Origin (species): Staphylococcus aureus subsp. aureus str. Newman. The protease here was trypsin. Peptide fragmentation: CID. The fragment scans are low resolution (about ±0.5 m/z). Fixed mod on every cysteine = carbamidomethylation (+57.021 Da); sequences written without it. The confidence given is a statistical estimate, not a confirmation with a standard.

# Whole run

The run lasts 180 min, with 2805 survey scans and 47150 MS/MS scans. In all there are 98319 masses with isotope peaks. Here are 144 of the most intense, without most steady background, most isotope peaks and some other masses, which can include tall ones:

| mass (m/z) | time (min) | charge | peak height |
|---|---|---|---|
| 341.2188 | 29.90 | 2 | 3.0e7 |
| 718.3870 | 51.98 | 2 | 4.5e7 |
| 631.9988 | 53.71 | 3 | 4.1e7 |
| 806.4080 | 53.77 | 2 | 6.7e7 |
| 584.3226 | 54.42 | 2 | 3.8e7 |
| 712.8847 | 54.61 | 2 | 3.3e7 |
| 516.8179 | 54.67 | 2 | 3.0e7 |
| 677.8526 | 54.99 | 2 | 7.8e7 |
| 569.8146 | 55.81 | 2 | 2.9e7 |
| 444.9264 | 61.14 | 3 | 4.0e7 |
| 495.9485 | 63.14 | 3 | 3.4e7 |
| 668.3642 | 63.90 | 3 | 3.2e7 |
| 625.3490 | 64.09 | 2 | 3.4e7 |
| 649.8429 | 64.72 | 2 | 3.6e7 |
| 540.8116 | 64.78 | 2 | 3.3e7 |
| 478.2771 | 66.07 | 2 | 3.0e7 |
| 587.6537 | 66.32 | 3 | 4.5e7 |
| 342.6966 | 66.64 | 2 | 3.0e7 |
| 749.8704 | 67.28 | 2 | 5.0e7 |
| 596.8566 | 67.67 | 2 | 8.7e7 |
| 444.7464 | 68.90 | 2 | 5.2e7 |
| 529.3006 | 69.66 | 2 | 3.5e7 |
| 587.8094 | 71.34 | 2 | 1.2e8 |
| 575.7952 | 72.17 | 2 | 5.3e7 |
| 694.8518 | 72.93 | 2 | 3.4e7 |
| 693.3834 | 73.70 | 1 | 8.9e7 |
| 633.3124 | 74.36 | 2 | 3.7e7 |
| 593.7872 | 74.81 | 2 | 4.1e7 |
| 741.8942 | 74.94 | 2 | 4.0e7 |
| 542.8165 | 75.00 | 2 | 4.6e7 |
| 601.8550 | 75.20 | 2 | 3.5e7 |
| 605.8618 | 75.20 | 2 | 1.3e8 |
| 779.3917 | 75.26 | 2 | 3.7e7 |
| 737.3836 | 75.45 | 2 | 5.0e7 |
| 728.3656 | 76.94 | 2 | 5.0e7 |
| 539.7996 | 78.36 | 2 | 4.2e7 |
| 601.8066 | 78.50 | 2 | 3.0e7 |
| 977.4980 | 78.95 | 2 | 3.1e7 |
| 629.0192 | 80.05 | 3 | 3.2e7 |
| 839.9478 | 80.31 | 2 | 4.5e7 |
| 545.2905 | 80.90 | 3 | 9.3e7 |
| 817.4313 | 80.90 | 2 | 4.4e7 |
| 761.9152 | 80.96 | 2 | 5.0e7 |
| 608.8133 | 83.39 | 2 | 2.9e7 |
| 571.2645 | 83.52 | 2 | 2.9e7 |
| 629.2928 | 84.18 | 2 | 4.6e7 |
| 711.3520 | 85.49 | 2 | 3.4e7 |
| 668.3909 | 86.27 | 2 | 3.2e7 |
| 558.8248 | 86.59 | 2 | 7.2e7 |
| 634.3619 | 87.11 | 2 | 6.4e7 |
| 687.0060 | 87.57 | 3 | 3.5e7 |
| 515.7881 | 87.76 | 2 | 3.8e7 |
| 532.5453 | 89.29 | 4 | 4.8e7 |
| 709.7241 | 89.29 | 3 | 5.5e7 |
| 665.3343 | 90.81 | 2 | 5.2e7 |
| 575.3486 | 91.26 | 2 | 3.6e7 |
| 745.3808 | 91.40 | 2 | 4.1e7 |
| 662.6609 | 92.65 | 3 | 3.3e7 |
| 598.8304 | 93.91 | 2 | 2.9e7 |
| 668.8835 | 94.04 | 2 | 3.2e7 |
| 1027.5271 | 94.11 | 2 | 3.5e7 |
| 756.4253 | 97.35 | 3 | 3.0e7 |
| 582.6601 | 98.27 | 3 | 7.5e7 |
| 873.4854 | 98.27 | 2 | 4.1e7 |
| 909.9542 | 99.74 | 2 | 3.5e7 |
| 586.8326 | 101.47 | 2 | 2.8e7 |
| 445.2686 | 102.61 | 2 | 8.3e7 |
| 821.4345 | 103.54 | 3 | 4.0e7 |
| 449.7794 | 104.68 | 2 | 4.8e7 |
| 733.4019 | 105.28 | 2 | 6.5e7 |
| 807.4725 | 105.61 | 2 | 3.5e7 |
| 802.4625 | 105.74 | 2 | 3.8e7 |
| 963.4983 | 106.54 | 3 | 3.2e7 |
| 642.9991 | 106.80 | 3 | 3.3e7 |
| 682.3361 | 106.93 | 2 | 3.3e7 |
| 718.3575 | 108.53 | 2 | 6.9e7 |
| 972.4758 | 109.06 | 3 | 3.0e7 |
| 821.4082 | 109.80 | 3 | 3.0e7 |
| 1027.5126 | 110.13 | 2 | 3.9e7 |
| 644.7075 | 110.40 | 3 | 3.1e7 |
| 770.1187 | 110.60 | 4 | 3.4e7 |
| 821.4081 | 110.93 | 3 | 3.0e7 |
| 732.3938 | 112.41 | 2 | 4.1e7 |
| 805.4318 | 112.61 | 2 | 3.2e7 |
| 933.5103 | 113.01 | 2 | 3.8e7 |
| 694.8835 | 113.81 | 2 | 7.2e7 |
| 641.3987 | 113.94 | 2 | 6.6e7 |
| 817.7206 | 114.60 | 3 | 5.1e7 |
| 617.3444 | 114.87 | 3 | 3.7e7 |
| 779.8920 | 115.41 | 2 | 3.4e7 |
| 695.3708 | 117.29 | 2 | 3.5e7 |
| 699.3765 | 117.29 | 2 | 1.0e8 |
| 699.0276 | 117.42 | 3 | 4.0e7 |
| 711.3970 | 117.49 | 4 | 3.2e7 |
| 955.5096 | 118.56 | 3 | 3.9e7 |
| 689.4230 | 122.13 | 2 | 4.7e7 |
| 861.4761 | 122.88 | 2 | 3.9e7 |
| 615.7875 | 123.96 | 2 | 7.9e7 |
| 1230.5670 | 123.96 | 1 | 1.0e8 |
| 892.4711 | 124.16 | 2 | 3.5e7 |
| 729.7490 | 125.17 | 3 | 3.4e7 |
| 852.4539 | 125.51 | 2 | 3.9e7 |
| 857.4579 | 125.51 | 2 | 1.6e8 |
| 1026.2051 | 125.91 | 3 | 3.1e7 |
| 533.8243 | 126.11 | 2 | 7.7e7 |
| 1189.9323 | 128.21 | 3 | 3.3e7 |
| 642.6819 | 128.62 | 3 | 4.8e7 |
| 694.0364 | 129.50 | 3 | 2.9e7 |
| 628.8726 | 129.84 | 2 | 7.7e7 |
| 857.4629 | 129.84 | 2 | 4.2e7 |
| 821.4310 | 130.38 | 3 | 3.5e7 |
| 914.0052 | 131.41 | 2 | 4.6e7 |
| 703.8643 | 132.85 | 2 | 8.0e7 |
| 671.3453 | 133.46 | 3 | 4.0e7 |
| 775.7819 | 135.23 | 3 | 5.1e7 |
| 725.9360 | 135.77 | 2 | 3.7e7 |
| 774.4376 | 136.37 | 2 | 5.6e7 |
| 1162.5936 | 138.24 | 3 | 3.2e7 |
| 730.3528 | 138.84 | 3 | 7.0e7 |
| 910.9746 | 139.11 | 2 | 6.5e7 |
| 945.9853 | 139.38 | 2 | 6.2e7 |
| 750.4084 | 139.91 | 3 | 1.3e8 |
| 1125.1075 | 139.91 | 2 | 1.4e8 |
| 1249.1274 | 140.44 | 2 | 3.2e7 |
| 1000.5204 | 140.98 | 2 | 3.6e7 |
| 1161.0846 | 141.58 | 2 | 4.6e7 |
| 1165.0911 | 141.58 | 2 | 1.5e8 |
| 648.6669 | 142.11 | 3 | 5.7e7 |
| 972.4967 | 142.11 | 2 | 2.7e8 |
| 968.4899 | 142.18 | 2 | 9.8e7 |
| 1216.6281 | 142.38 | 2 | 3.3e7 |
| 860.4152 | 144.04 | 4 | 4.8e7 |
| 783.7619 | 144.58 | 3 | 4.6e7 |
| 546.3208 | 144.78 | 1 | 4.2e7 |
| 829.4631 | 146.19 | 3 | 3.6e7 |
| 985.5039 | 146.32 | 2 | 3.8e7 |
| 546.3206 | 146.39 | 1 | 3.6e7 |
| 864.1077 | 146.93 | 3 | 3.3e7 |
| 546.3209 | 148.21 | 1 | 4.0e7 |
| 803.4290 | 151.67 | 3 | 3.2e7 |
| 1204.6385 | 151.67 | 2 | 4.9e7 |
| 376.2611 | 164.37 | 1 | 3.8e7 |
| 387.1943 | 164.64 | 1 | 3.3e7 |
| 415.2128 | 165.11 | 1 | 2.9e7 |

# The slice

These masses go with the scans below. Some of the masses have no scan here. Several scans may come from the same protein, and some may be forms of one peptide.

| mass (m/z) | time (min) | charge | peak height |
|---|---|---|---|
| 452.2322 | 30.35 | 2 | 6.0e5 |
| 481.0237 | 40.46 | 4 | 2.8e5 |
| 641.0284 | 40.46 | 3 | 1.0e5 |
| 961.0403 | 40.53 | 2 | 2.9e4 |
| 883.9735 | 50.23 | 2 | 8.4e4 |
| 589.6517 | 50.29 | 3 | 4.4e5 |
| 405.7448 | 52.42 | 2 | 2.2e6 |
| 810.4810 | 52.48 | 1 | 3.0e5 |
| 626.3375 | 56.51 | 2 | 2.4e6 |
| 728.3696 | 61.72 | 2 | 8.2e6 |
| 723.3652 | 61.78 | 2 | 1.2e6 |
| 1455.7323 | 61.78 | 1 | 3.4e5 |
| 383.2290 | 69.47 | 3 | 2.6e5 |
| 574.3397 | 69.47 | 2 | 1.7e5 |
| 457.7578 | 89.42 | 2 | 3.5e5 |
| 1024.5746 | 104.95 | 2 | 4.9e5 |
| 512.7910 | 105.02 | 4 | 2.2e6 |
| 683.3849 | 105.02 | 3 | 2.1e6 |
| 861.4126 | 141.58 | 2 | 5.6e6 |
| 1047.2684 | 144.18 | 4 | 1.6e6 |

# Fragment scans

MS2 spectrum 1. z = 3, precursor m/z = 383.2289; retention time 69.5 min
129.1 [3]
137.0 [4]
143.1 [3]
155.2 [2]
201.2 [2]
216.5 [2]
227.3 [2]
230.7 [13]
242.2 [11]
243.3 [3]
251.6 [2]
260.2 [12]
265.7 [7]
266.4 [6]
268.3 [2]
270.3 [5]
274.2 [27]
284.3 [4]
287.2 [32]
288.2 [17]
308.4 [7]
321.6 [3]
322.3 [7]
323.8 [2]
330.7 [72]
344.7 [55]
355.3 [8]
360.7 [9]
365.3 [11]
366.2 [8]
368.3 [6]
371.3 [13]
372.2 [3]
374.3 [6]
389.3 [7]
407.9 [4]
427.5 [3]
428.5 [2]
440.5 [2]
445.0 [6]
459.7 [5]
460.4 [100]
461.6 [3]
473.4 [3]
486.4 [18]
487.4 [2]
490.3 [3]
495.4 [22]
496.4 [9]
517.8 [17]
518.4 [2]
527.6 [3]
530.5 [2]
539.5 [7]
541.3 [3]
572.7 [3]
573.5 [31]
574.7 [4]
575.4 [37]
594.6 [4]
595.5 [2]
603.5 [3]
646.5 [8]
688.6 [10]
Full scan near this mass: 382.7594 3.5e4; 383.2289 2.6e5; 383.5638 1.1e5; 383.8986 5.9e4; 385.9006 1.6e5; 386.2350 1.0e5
Peaks accounted for:
230.7  y4++
242.2  b2
260.2  y2
287.2  y5++
344.7  b6++
360.7  y6++
371.3  y3-H2O or b7-H2O++
389.3  y3
460.4  y4
461.6  y4 iso1
517.8  y9++
573.5  y5
575.4  b5
688.6  b6
Putative IDs:
1. IKDAFLAELK, confident

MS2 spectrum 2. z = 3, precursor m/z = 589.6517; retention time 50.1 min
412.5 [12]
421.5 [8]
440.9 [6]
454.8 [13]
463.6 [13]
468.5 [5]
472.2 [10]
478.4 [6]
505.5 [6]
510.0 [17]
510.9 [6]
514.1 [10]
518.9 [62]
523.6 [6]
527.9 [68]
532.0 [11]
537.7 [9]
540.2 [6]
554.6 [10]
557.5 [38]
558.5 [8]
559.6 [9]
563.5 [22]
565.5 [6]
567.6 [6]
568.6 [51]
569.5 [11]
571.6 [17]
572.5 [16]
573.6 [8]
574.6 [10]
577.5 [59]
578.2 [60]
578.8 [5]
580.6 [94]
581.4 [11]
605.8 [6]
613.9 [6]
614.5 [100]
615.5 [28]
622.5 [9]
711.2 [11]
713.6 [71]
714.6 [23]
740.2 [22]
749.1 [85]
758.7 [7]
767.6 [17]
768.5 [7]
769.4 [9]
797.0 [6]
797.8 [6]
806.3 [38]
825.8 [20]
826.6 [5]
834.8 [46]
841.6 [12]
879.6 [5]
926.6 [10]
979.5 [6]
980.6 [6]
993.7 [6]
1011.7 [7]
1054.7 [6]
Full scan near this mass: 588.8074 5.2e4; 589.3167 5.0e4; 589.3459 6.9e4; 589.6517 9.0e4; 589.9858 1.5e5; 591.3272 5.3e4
Peaks accounted for:
421.5  y8++
454.8  b9-H2O++
472.2  y9++
518.9  b10-H2O++
527.9  b10++
557.5  y5
558.5  y5 iso1
568.6  b11-H2O++
577.5  b11++
605.8  b12++
614.5  y6
615.5  y6 iso1
622.5  y12++
711.2  b14++
713.6  y7
714.6  y7 iso1
749.1  y14++
767.6  b15++
806.3  y15++
834.8  y16++
841.6  y8
926.6  b9
1054.7  b10
Putative IDs:
1. VGNPREDGTQVGPIISK, confident

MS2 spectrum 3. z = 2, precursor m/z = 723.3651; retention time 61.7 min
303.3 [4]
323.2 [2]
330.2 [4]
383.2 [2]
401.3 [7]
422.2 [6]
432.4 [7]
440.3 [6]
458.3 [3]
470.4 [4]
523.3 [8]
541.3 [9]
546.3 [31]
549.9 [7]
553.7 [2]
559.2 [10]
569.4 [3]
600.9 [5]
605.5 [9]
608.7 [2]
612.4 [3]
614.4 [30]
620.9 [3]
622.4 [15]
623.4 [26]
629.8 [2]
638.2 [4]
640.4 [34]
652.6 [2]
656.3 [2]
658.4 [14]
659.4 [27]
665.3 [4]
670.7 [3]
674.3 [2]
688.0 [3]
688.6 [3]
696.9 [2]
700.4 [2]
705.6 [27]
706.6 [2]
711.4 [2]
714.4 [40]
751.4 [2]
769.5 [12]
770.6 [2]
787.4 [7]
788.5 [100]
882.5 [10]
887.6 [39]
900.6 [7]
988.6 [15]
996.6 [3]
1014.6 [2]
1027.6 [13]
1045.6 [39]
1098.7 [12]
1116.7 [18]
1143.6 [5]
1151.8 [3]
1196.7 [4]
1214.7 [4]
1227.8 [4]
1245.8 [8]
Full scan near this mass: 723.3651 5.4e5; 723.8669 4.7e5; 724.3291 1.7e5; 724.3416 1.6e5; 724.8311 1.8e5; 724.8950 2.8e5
Peaks accounted for:
303.3  y3
330.2  b3
383.2  b4-H2O
401.3  b4
432.4  y4
440.3  b5-H2O
458.3  b5
523.3  y10++
541.3  b6-H2O
546.3  y5
559.2  y11++ or b6
614.4  y12-H2O++
623.4  y12++
640.4  b7-H2O
658.4  b7
659.4  y6
714.4  prec-H2O++
769.5  b8-H2O
770.6  b8-H2O iso1
787.4  b8
788.5  y7
882.5  b9-H2O
887.6  y8
900.6  b9
988.6  y9
996.6  b10-H2O
1014.6  b10
1027.6  y10-H2O
1045.6  y10
1098.7  y11-H2O
1116.7  y11
1143.6  b11
1196.7  b12-H2O
1214.7  b12
1227.8  y12-H2O
1245.8  y12
Putative IDs:
1. SIEAGTVEINEAGR, confident

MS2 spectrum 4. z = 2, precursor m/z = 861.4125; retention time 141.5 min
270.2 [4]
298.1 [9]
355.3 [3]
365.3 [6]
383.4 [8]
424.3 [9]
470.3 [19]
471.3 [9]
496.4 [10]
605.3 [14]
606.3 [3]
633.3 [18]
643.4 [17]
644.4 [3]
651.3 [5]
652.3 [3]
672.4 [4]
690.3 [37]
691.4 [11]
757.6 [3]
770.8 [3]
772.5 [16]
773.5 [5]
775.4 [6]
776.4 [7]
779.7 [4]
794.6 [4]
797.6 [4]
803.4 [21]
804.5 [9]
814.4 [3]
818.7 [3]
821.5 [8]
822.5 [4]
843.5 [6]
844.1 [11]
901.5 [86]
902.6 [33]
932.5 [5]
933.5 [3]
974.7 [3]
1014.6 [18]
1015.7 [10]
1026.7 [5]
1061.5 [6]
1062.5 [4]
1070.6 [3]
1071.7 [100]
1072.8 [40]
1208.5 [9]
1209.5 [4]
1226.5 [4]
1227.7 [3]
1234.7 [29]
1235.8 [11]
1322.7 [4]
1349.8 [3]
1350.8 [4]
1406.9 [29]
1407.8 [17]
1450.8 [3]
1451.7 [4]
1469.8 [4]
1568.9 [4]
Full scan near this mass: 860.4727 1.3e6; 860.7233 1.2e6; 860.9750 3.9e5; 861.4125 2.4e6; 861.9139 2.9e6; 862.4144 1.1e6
Peaks accounted for:
298.1  b2-H2O
355.3  b3-H2O
365.3  y3-H2O
383.4  y3
470.3  b4-H2O
496.4  y4
633.3  b5-H2O
643.4  y5
644.4  y5 iso1
651.3  b5
690.3  b6-H2O
691.4  b6-H2O iso1
772.5  y6
773.5  y6 iso1
803.4  b7-H2O
804.5  b7-H2O iso1
821.5  b7
822.5  b7 iso1
901.5  y7
902.6  y7 iso1
932.5  b8-H2O
1014.6  y8
1015.7  y8 iso1
1061.5  b9-H2O
1071.7  y9
1072.8  y9 iso1
1208.5  b10-H2O
1209.5  b10-H2O iso1
1226.5  b10
1234.7  y10
1235.8  y10 iso1
1349.8  y11
1406.9  y12
1407.8  y12 iso1
1450.8  b12-H2O
Putative IDs:
1. EWGDYGIEEFLEVK[+8.0142], confident

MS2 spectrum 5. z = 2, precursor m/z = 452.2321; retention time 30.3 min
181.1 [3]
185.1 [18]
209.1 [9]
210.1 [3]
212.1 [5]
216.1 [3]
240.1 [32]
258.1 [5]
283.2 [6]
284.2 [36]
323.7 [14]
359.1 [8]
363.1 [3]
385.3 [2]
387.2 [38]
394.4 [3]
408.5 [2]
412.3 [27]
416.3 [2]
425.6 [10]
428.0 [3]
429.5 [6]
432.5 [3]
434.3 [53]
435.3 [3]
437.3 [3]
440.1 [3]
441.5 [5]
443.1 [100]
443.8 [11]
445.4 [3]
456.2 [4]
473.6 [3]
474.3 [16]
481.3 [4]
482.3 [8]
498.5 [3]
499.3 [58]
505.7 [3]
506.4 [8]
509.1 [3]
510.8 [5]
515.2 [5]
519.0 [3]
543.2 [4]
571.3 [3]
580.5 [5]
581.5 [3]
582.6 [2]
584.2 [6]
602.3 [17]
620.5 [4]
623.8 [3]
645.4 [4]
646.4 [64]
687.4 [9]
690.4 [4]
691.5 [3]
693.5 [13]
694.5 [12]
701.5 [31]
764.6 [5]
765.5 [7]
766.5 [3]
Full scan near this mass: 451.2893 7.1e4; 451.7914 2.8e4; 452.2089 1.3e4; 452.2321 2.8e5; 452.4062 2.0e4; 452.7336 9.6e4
Peaks accounted for:
185.1  y1
240.1  b2-H2O
258.1  b2
284.2  y2
323.7  y5++
387.2  b3-H2O
412.3  y3
443.1  prec-H2O++
474.3  b4-H2O
481.3  y4-H2O
482.3  y4-NH3
499.3  y4
602.3  b5-H2O
646.4  y5
Putative IDs:
1. EQFSQVR[+10.0083], confident

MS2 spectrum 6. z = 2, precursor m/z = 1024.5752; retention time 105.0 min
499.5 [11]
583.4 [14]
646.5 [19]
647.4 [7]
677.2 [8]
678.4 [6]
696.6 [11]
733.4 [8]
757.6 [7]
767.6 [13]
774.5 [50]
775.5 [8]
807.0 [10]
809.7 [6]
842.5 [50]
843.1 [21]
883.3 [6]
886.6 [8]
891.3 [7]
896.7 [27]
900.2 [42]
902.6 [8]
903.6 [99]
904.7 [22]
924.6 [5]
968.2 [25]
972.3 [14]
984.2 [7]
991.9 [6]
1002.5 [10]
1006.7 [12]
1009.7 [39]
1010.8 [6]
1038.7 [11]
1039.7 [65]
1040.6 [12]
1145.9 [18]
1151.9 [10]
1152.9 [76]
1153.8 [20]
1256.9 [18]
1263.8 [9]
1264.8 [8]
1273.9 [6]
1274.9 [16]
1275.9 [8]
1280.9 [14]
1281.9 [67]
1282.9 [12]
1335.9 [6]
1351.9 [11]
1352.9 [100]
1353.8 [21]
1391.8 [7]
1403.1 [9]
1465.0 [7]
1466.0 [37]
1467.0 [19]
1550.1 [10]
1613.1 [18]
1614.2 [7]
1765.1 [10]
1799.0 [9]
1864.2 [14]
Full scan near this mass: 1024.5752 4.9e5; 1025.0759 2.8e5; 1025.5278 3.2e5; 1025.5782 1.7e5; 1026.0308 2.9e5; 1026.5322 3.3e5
Against scan 5, the neutral mass is about 1144.69 Da heavier. Shared peaks include scan 5's y4 and y5. Shifted by that mass: scan 5's b2 to 1403.1 (b12 here).
Peaks accounted for:
499.5  y4
583.4  b5
646.5  y5
647.4  y5 iso1
677.2  y11++
696.6  b6
757.6  y6-NH3
767.6  b7
774.5  y6
775.5  y6 iso1
807.0  y13++
842.5  y14++
883.3  b15++
886.6  y7-NH3
891.3  y15-H2O++
896.7  b8
900.2  y15++
903.6  y7
904.7  y7 iso1
968.2  y16++
991.9  b9-H2O
1009.7  b9
1010.8  b9 iso1
1039.7  y8
1040.6  y8 iso1
1145.9  b10
1152.9  y9
1153.8  y9 iso1
1256.9  b11-H2O
1263.8  y10-H2O
1274.9  b11
1275.9  b11 iso1
1281.9  y10
1282.9  y10 iso1
1335.9  y11-NH3
1352.9  y11
1353.8  y11 iso1
1403.1  b12
1466.0  y12
1467.0  y12 iso1
1550.1  b13
1613.1  y13
1614.2  y13 iso1
1765.1  b15
1799.0  y15
1864.2  b16
Putative IDs:
1. IK[+8.0142]DAFLAELK[+8.0142]EQFSQVR[+10.0083], confident

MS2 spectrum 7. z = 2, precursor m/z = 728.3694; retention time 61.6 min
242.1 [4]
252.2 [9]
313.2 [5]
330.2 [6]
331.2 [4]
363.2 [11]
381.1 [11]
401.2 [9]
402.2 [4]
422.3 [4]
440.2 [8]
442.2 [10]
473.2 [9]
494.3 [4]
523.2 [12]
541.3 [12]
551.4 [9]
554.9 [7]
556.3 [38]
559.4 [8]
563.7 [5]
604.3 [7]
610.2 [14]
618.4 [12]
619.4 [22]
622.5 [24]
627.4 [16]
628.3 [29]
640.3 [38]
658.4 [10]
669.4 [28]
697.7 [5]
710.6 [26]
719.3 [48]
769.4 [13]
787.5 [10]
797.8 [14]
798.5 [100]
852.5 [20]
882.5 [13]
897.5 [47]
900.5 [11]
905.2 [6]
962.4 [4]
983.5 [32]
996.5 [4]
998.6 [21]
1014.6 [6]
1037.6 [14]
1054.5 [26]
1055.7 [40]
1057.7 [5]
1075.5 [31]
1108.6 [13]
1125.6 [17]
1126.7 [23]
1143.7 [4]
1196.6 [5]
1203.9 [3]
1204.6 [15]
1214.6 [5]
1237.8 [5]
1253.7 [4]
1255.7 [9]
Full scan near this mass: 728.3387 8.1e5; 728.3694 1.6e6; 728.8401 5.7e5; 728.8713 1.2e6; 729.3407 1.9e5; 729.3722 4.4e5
Compared with scan 3, this peptide measures about 10.01 Da heavier. Recurring here: that scan's b3, b4, b7, b8, b9, b10, b11 and b12. Moved by the same mass: that scan's y3 to 313.2, y4 to 442.2, y5 to 556.3, y6 to 669.4, y7 to 798.5.
Peaks accounted for:
242.1  y2
313.2  y3
330.2  b3
401.2  b4
440.2  b5-H2O
442.2  y4
541.3  b6-H2O
554.9  y11-H2O++
556.3  y5
559.4  b6
619.4  y12-H2O++
628.3  y12++
640.3  b7-H2O
658.4  b7
669.4  y6
719.3  prec-H2O++
769.4  b8-H2O
787.5  b8
798.5  y7
882.5  b9-H2O
897.5  y8
900.5  b9
996.5  b10-H2O
998.6  y9
1014.6  b10
1037.6  y10-H2O
1055.7  y10
1108.6  y11-H2O
1125.6  b11-H2O
1126.7  y11
1143.7  b11
1196.6  b12-H2O
1214.6  b12
1253.7  b13-H2O
1255.7  y12
Putative IDs:
1. SIEAGTVEINEAGR[+10.0083], confident

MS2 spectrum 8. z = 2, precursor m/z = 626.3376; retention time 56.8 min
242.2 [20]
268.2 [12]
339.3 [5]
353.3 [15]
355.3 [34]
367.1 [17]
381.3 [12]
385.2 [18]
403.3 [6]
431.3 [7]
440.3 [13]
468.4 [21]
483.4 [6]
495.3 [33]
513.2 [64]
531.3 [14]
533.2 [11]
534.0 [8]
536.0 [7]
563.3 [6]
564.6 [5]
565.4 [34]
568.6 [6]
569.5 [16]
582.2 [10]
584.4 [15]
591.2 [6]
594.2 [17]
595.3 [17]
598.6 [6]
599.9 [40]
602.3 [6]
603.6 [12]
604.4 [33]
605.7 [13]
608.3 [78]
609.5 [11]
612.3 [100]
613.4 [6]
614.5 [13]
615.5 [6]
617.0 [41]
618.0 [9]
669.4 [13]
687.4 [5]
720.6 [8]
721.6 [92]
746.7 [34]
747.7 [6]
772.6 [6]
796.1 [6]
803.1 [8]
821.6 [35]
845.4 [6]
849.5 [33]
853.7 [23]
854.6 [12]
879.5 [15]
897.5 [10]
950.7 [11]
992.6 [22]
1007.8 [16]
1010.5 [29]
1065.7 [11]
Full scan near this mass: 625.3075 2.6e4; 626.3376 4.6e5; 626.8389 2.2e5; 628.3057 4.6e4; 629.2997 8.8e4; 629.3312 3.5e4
Peaks accounted for:
242.2  y2
355.3  y3
385.2  b4-H2O
403.3  b4
468.4  y4
513.2  b5-H2O
531.3  b5
565.4  y5
602.3  a6
612.3  b6-H2O
617.0  prec-H2O++
669.4  b7-H2O
687.4  b7
721.6  y7
849.5  y8
879.5  b9-H2O
897.5  b9
950.7  y9
992.6  b10-H2O
1007.8  y10
1010.5  b10
Putative IDs:
1. EDGTQVGPIISK[+8.0142], confident

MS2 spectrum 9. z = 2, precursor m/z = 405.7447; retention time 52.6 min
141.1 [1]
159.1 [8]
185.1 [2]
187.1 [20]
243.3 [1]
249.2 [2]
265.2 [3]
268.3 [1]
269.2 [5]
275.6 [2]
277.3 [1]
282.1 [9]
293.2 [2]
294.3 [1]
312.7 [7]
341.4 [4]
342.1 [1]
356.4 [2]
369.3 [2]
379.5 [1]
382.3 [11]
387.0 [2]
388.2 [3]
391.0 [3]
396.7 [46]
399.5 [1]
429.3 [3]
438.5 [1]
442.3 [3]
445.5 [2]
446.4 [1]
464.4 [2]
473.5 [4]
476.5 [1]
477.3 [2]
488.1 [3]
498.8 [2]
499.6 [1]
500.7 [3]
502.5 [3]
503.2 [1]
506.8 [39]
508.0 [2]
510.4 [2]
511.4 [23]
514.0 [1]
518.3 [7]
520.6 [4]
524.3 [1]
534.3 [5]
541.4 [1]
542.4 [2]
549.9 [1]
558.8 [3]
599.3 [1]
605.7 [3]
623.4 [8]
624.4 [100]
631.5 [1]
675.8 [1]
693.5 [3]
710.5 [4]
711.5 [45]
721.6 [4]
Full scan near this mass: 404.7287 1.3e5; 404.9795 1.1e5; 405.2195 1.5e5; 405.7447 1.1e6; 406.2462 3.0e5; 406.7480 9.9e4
Peaks accounted for:
159.1  a2
187.1  b2
269.2  y3
282.1  b3-H2O
312.7  y6++
382.3  y4
396.7  prec-H2O++
429.3  b4
511.4  y5
624.4  y6
693.5  y7-H2O
711.5  y7
Putative IDs:
1. VSLELGGK[+8.0142], confident

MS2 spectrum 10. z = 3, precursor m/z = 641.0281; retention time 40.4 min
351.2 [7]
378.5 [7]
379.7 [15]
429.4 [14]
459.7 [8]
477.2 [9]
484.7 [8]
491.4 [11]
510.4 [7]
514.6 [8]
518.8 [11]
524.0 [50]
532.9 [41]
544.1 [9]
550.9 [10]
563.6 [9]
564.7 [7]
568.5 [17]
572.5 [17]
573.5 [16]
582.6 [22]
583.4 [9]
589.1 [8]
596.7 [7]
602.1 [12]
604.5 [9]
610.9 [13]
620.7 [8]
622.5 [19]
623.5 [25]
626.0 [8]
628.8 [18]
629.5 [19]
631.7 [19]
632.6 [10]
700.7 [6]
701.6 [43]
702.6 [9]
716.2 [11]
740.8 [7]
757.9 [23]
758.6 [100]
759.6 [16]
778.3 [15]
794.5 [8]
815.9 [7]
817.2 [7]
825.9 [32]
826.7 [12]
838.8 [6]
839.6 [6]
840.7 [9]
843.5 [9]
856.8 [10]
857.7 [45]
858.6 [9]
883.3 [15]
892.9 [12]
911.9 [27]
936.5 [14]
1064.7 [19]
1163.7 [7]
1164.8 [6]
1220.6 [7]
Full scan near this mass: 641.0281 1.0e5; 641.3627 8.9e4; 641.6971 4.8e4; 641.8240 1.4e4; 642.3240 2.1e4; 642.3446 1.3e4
Against scan 2, the neutral mass is about 154.13 Da heavier. Moved by the same mass, divided by the ion's charge: that scan's y14++ to 825.9 (y15++ here), y15++ to 883.3 (y16++ here), y16++ to 911.9 (y17++ here).
Peaks accounted for:
351.2  b4-NH3
378.5  y3
429.4  y8++
491.4  y4
524.0  b10-H2O++
532.9  b10++
544.1  y10++
563.6  y11-H2O++
572.5  y11++
582.6  b11++
604.5  y5
610.9  b12++
701.6  y6
702.6  y6 iso1
716.2  b14++
758.6  y7
759.6  y7 iso1
817.2  y15-H2O++
825.9  y15++
839.6  y8-H2O
840.7  y8-NH3
857.7  y8
858.6  y8 iso1
883.3  y16++
911.9  y17++
936.5  b9
1064.7  b10
1163.7  b11
1164.8  b11 iso1
1220.6  b12
Putative IDs:
1. VGNPR[+10.0083]EDGTQVGPIISK[+8.0142]K[+8.0142], confident

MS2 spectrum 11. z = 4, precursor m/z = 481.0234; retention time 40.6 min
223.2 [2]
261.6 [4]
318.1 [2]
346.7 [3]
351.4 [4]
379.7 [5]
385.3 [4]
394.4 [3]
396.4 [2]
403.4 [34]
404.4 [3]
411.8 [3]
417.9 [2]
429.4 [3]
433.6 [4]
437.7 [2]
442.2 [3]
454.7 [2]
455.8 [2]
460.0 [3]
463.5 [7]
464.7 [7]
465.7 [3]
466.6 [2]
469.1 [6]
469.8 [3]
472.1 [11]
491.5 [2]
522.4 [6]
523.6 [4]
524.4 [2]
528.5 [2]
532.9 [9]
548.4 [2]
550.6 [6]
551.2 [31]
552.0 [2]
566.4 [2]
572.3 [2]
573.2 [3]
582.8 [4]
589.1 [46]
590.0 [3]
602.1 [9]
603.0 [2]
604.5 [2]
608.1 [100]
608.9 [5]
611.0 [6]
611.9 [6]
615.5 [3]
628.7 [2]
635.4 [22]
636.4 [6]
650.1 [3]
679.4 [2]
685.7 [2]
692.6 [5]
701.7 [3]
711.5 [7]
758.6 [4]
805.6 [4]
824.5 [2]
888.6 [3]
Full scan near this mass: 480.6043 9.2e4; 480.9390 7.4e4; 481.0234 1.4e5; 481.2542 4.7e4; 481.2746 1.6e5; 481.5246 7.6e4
The same neutral mass as scan 10, at another charge and at about the same time. Recurring here: scan 10's b10++, y5 and y7.
Peaks accounted for:
532.9  b10++
551.2  y15+++
589.1  y16+++
602.1  b12-H2O++ or y17-H2O+++
604.5  y5
608.1  y17+++
635.4  a6
758.6  y7
Putative IDs:
1. VGNPR[+10.0083]EDGTQVGPIISK[+8.0142]K[+8.0142], confident

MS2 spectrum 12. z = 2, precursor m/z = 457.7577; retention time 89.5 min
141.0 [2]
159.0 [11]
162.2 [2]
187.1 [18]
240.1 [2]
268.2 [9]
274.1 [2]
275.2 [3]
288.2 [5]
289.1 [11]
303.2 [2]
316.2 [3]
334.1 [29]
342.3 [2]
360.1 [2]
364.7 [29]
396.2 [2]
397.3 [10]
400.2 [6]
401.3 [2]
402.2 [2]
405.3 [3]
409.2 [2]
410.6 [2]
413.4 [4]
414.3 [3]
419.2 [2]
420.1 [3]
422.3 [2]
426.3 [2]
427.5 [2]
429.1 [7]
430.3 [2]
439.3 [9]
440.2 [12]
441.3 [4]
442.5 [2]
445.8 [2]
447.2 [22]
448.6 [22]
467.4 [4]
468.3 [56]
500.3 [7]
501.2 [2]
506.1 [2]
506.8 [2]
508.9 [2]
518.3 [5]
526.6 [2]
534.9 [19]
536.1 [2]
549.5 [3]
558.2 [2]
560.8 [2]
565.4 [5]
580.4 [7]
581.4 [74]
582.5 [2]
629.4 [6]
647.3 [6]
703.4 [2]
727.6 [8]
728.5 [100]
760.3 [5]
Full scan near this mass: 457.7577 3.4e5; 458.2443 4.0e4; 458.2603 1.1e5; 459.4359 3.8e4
Peaks accounted for:
159.0  a2
187.1  b2
268.2  y2
316.2  b3-H2O
334.1  b3
364.7  y6++
397.3  y3
400.2  y7++
429.1  b4-H2O
447.2  b4
448.6  prec-H2O++
468.3  y4
500.3  b5-H2O
501.2  b5-H2O iso1
518.3  b5
581.4  y5
582.5  y5 iso1
629.4  b6-H2O
647.3  b6
728.5  y6
Putative IDs:
1. DAFLAELK[+8.0142], confident

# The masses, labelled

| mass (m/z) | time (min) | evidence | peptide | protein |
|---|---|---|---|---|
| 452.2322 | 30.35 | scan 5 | EQFSQVR[+10.0083] | SAV2122 |
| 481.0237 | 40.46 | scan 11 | VGNPR[+10.0083]EDGTQVGPIISK[+8.0142]K[+8.0142] | SAV2122 |
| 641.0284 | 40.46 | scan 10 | VGNPR[+10.0083]EDGTQVGPIISK[+8.0142]K[+8.0142] | SAV2122 |
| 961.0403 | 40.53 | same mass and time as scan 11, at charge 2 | VGNPR[+10.0083]EDGTQVGPIISK[+8.0142]K[+8.0142] | SAV2122 |
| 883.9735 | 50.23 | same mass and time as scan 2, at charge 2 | VGNPREDGTQVGPIISK | SAV2122 |
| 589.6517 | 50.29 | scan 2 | VGNPREDGTQVGPIISK | SAV2122 |
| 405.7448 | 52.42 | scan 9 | VSLELGGK[+8.0142] | SAV2122 |
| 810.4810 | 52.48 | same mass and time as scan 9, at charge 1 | VSLELGGK[+8.0142] | SAV2122 |
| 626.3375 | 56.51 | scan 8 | EDGTQVGPIISK[+8.0142] | SAV2122 |
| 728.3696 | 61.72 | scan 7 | SIEAGTVEINEAGR[+10.0083] | SAV2122 |
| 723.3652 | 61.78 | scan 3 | SIEAGTVEINEAGR | SAV2122 |
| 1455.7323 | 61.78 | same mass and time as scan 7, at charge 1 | SIEAGTVEINEAGR[+10.0083] | SAV2122 |
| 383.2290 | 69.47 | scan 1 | IKDAFLAELK | SAV2122 |
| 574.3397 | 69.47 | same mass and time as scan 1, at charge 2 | IKDAFLAELK | SAV2122 |
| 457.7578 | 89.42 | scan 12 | DAFLAELK[+8.0142] | SAV2122 |
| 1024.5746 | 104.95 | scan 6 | IK[+8.0142]DAFLAELK[+8.0142]EQFSQVR[+10.0083] | SAV2122 |
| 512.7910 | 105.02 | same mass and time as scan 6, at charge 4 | IK[+8.0142]DAFLAELK[+8.0142]EQFSQVR[+10.0083] | SAV2122 |
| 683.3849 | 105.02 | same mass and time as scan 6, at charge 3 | IK[+8.0142]DAFLAELK[+8.0142]EQFSQVR[+10.0083] | SAV2122 |
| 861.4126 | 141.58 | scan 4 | EWGDYGIEEFLEVK[+8.0142] | SAV2122 |
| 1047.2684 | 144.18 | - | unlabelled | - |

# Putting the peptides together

- Scans 1, 2, 3, 4, 5, 6, 7, 8, 9, 10, 11 and 12: 10 peptides of Putative aldehyde dehydrogenase (SAV2122, Q99SD6). These scans cover residues 242-249, 291-325, 425-438 and 455-468 of its 475 residues.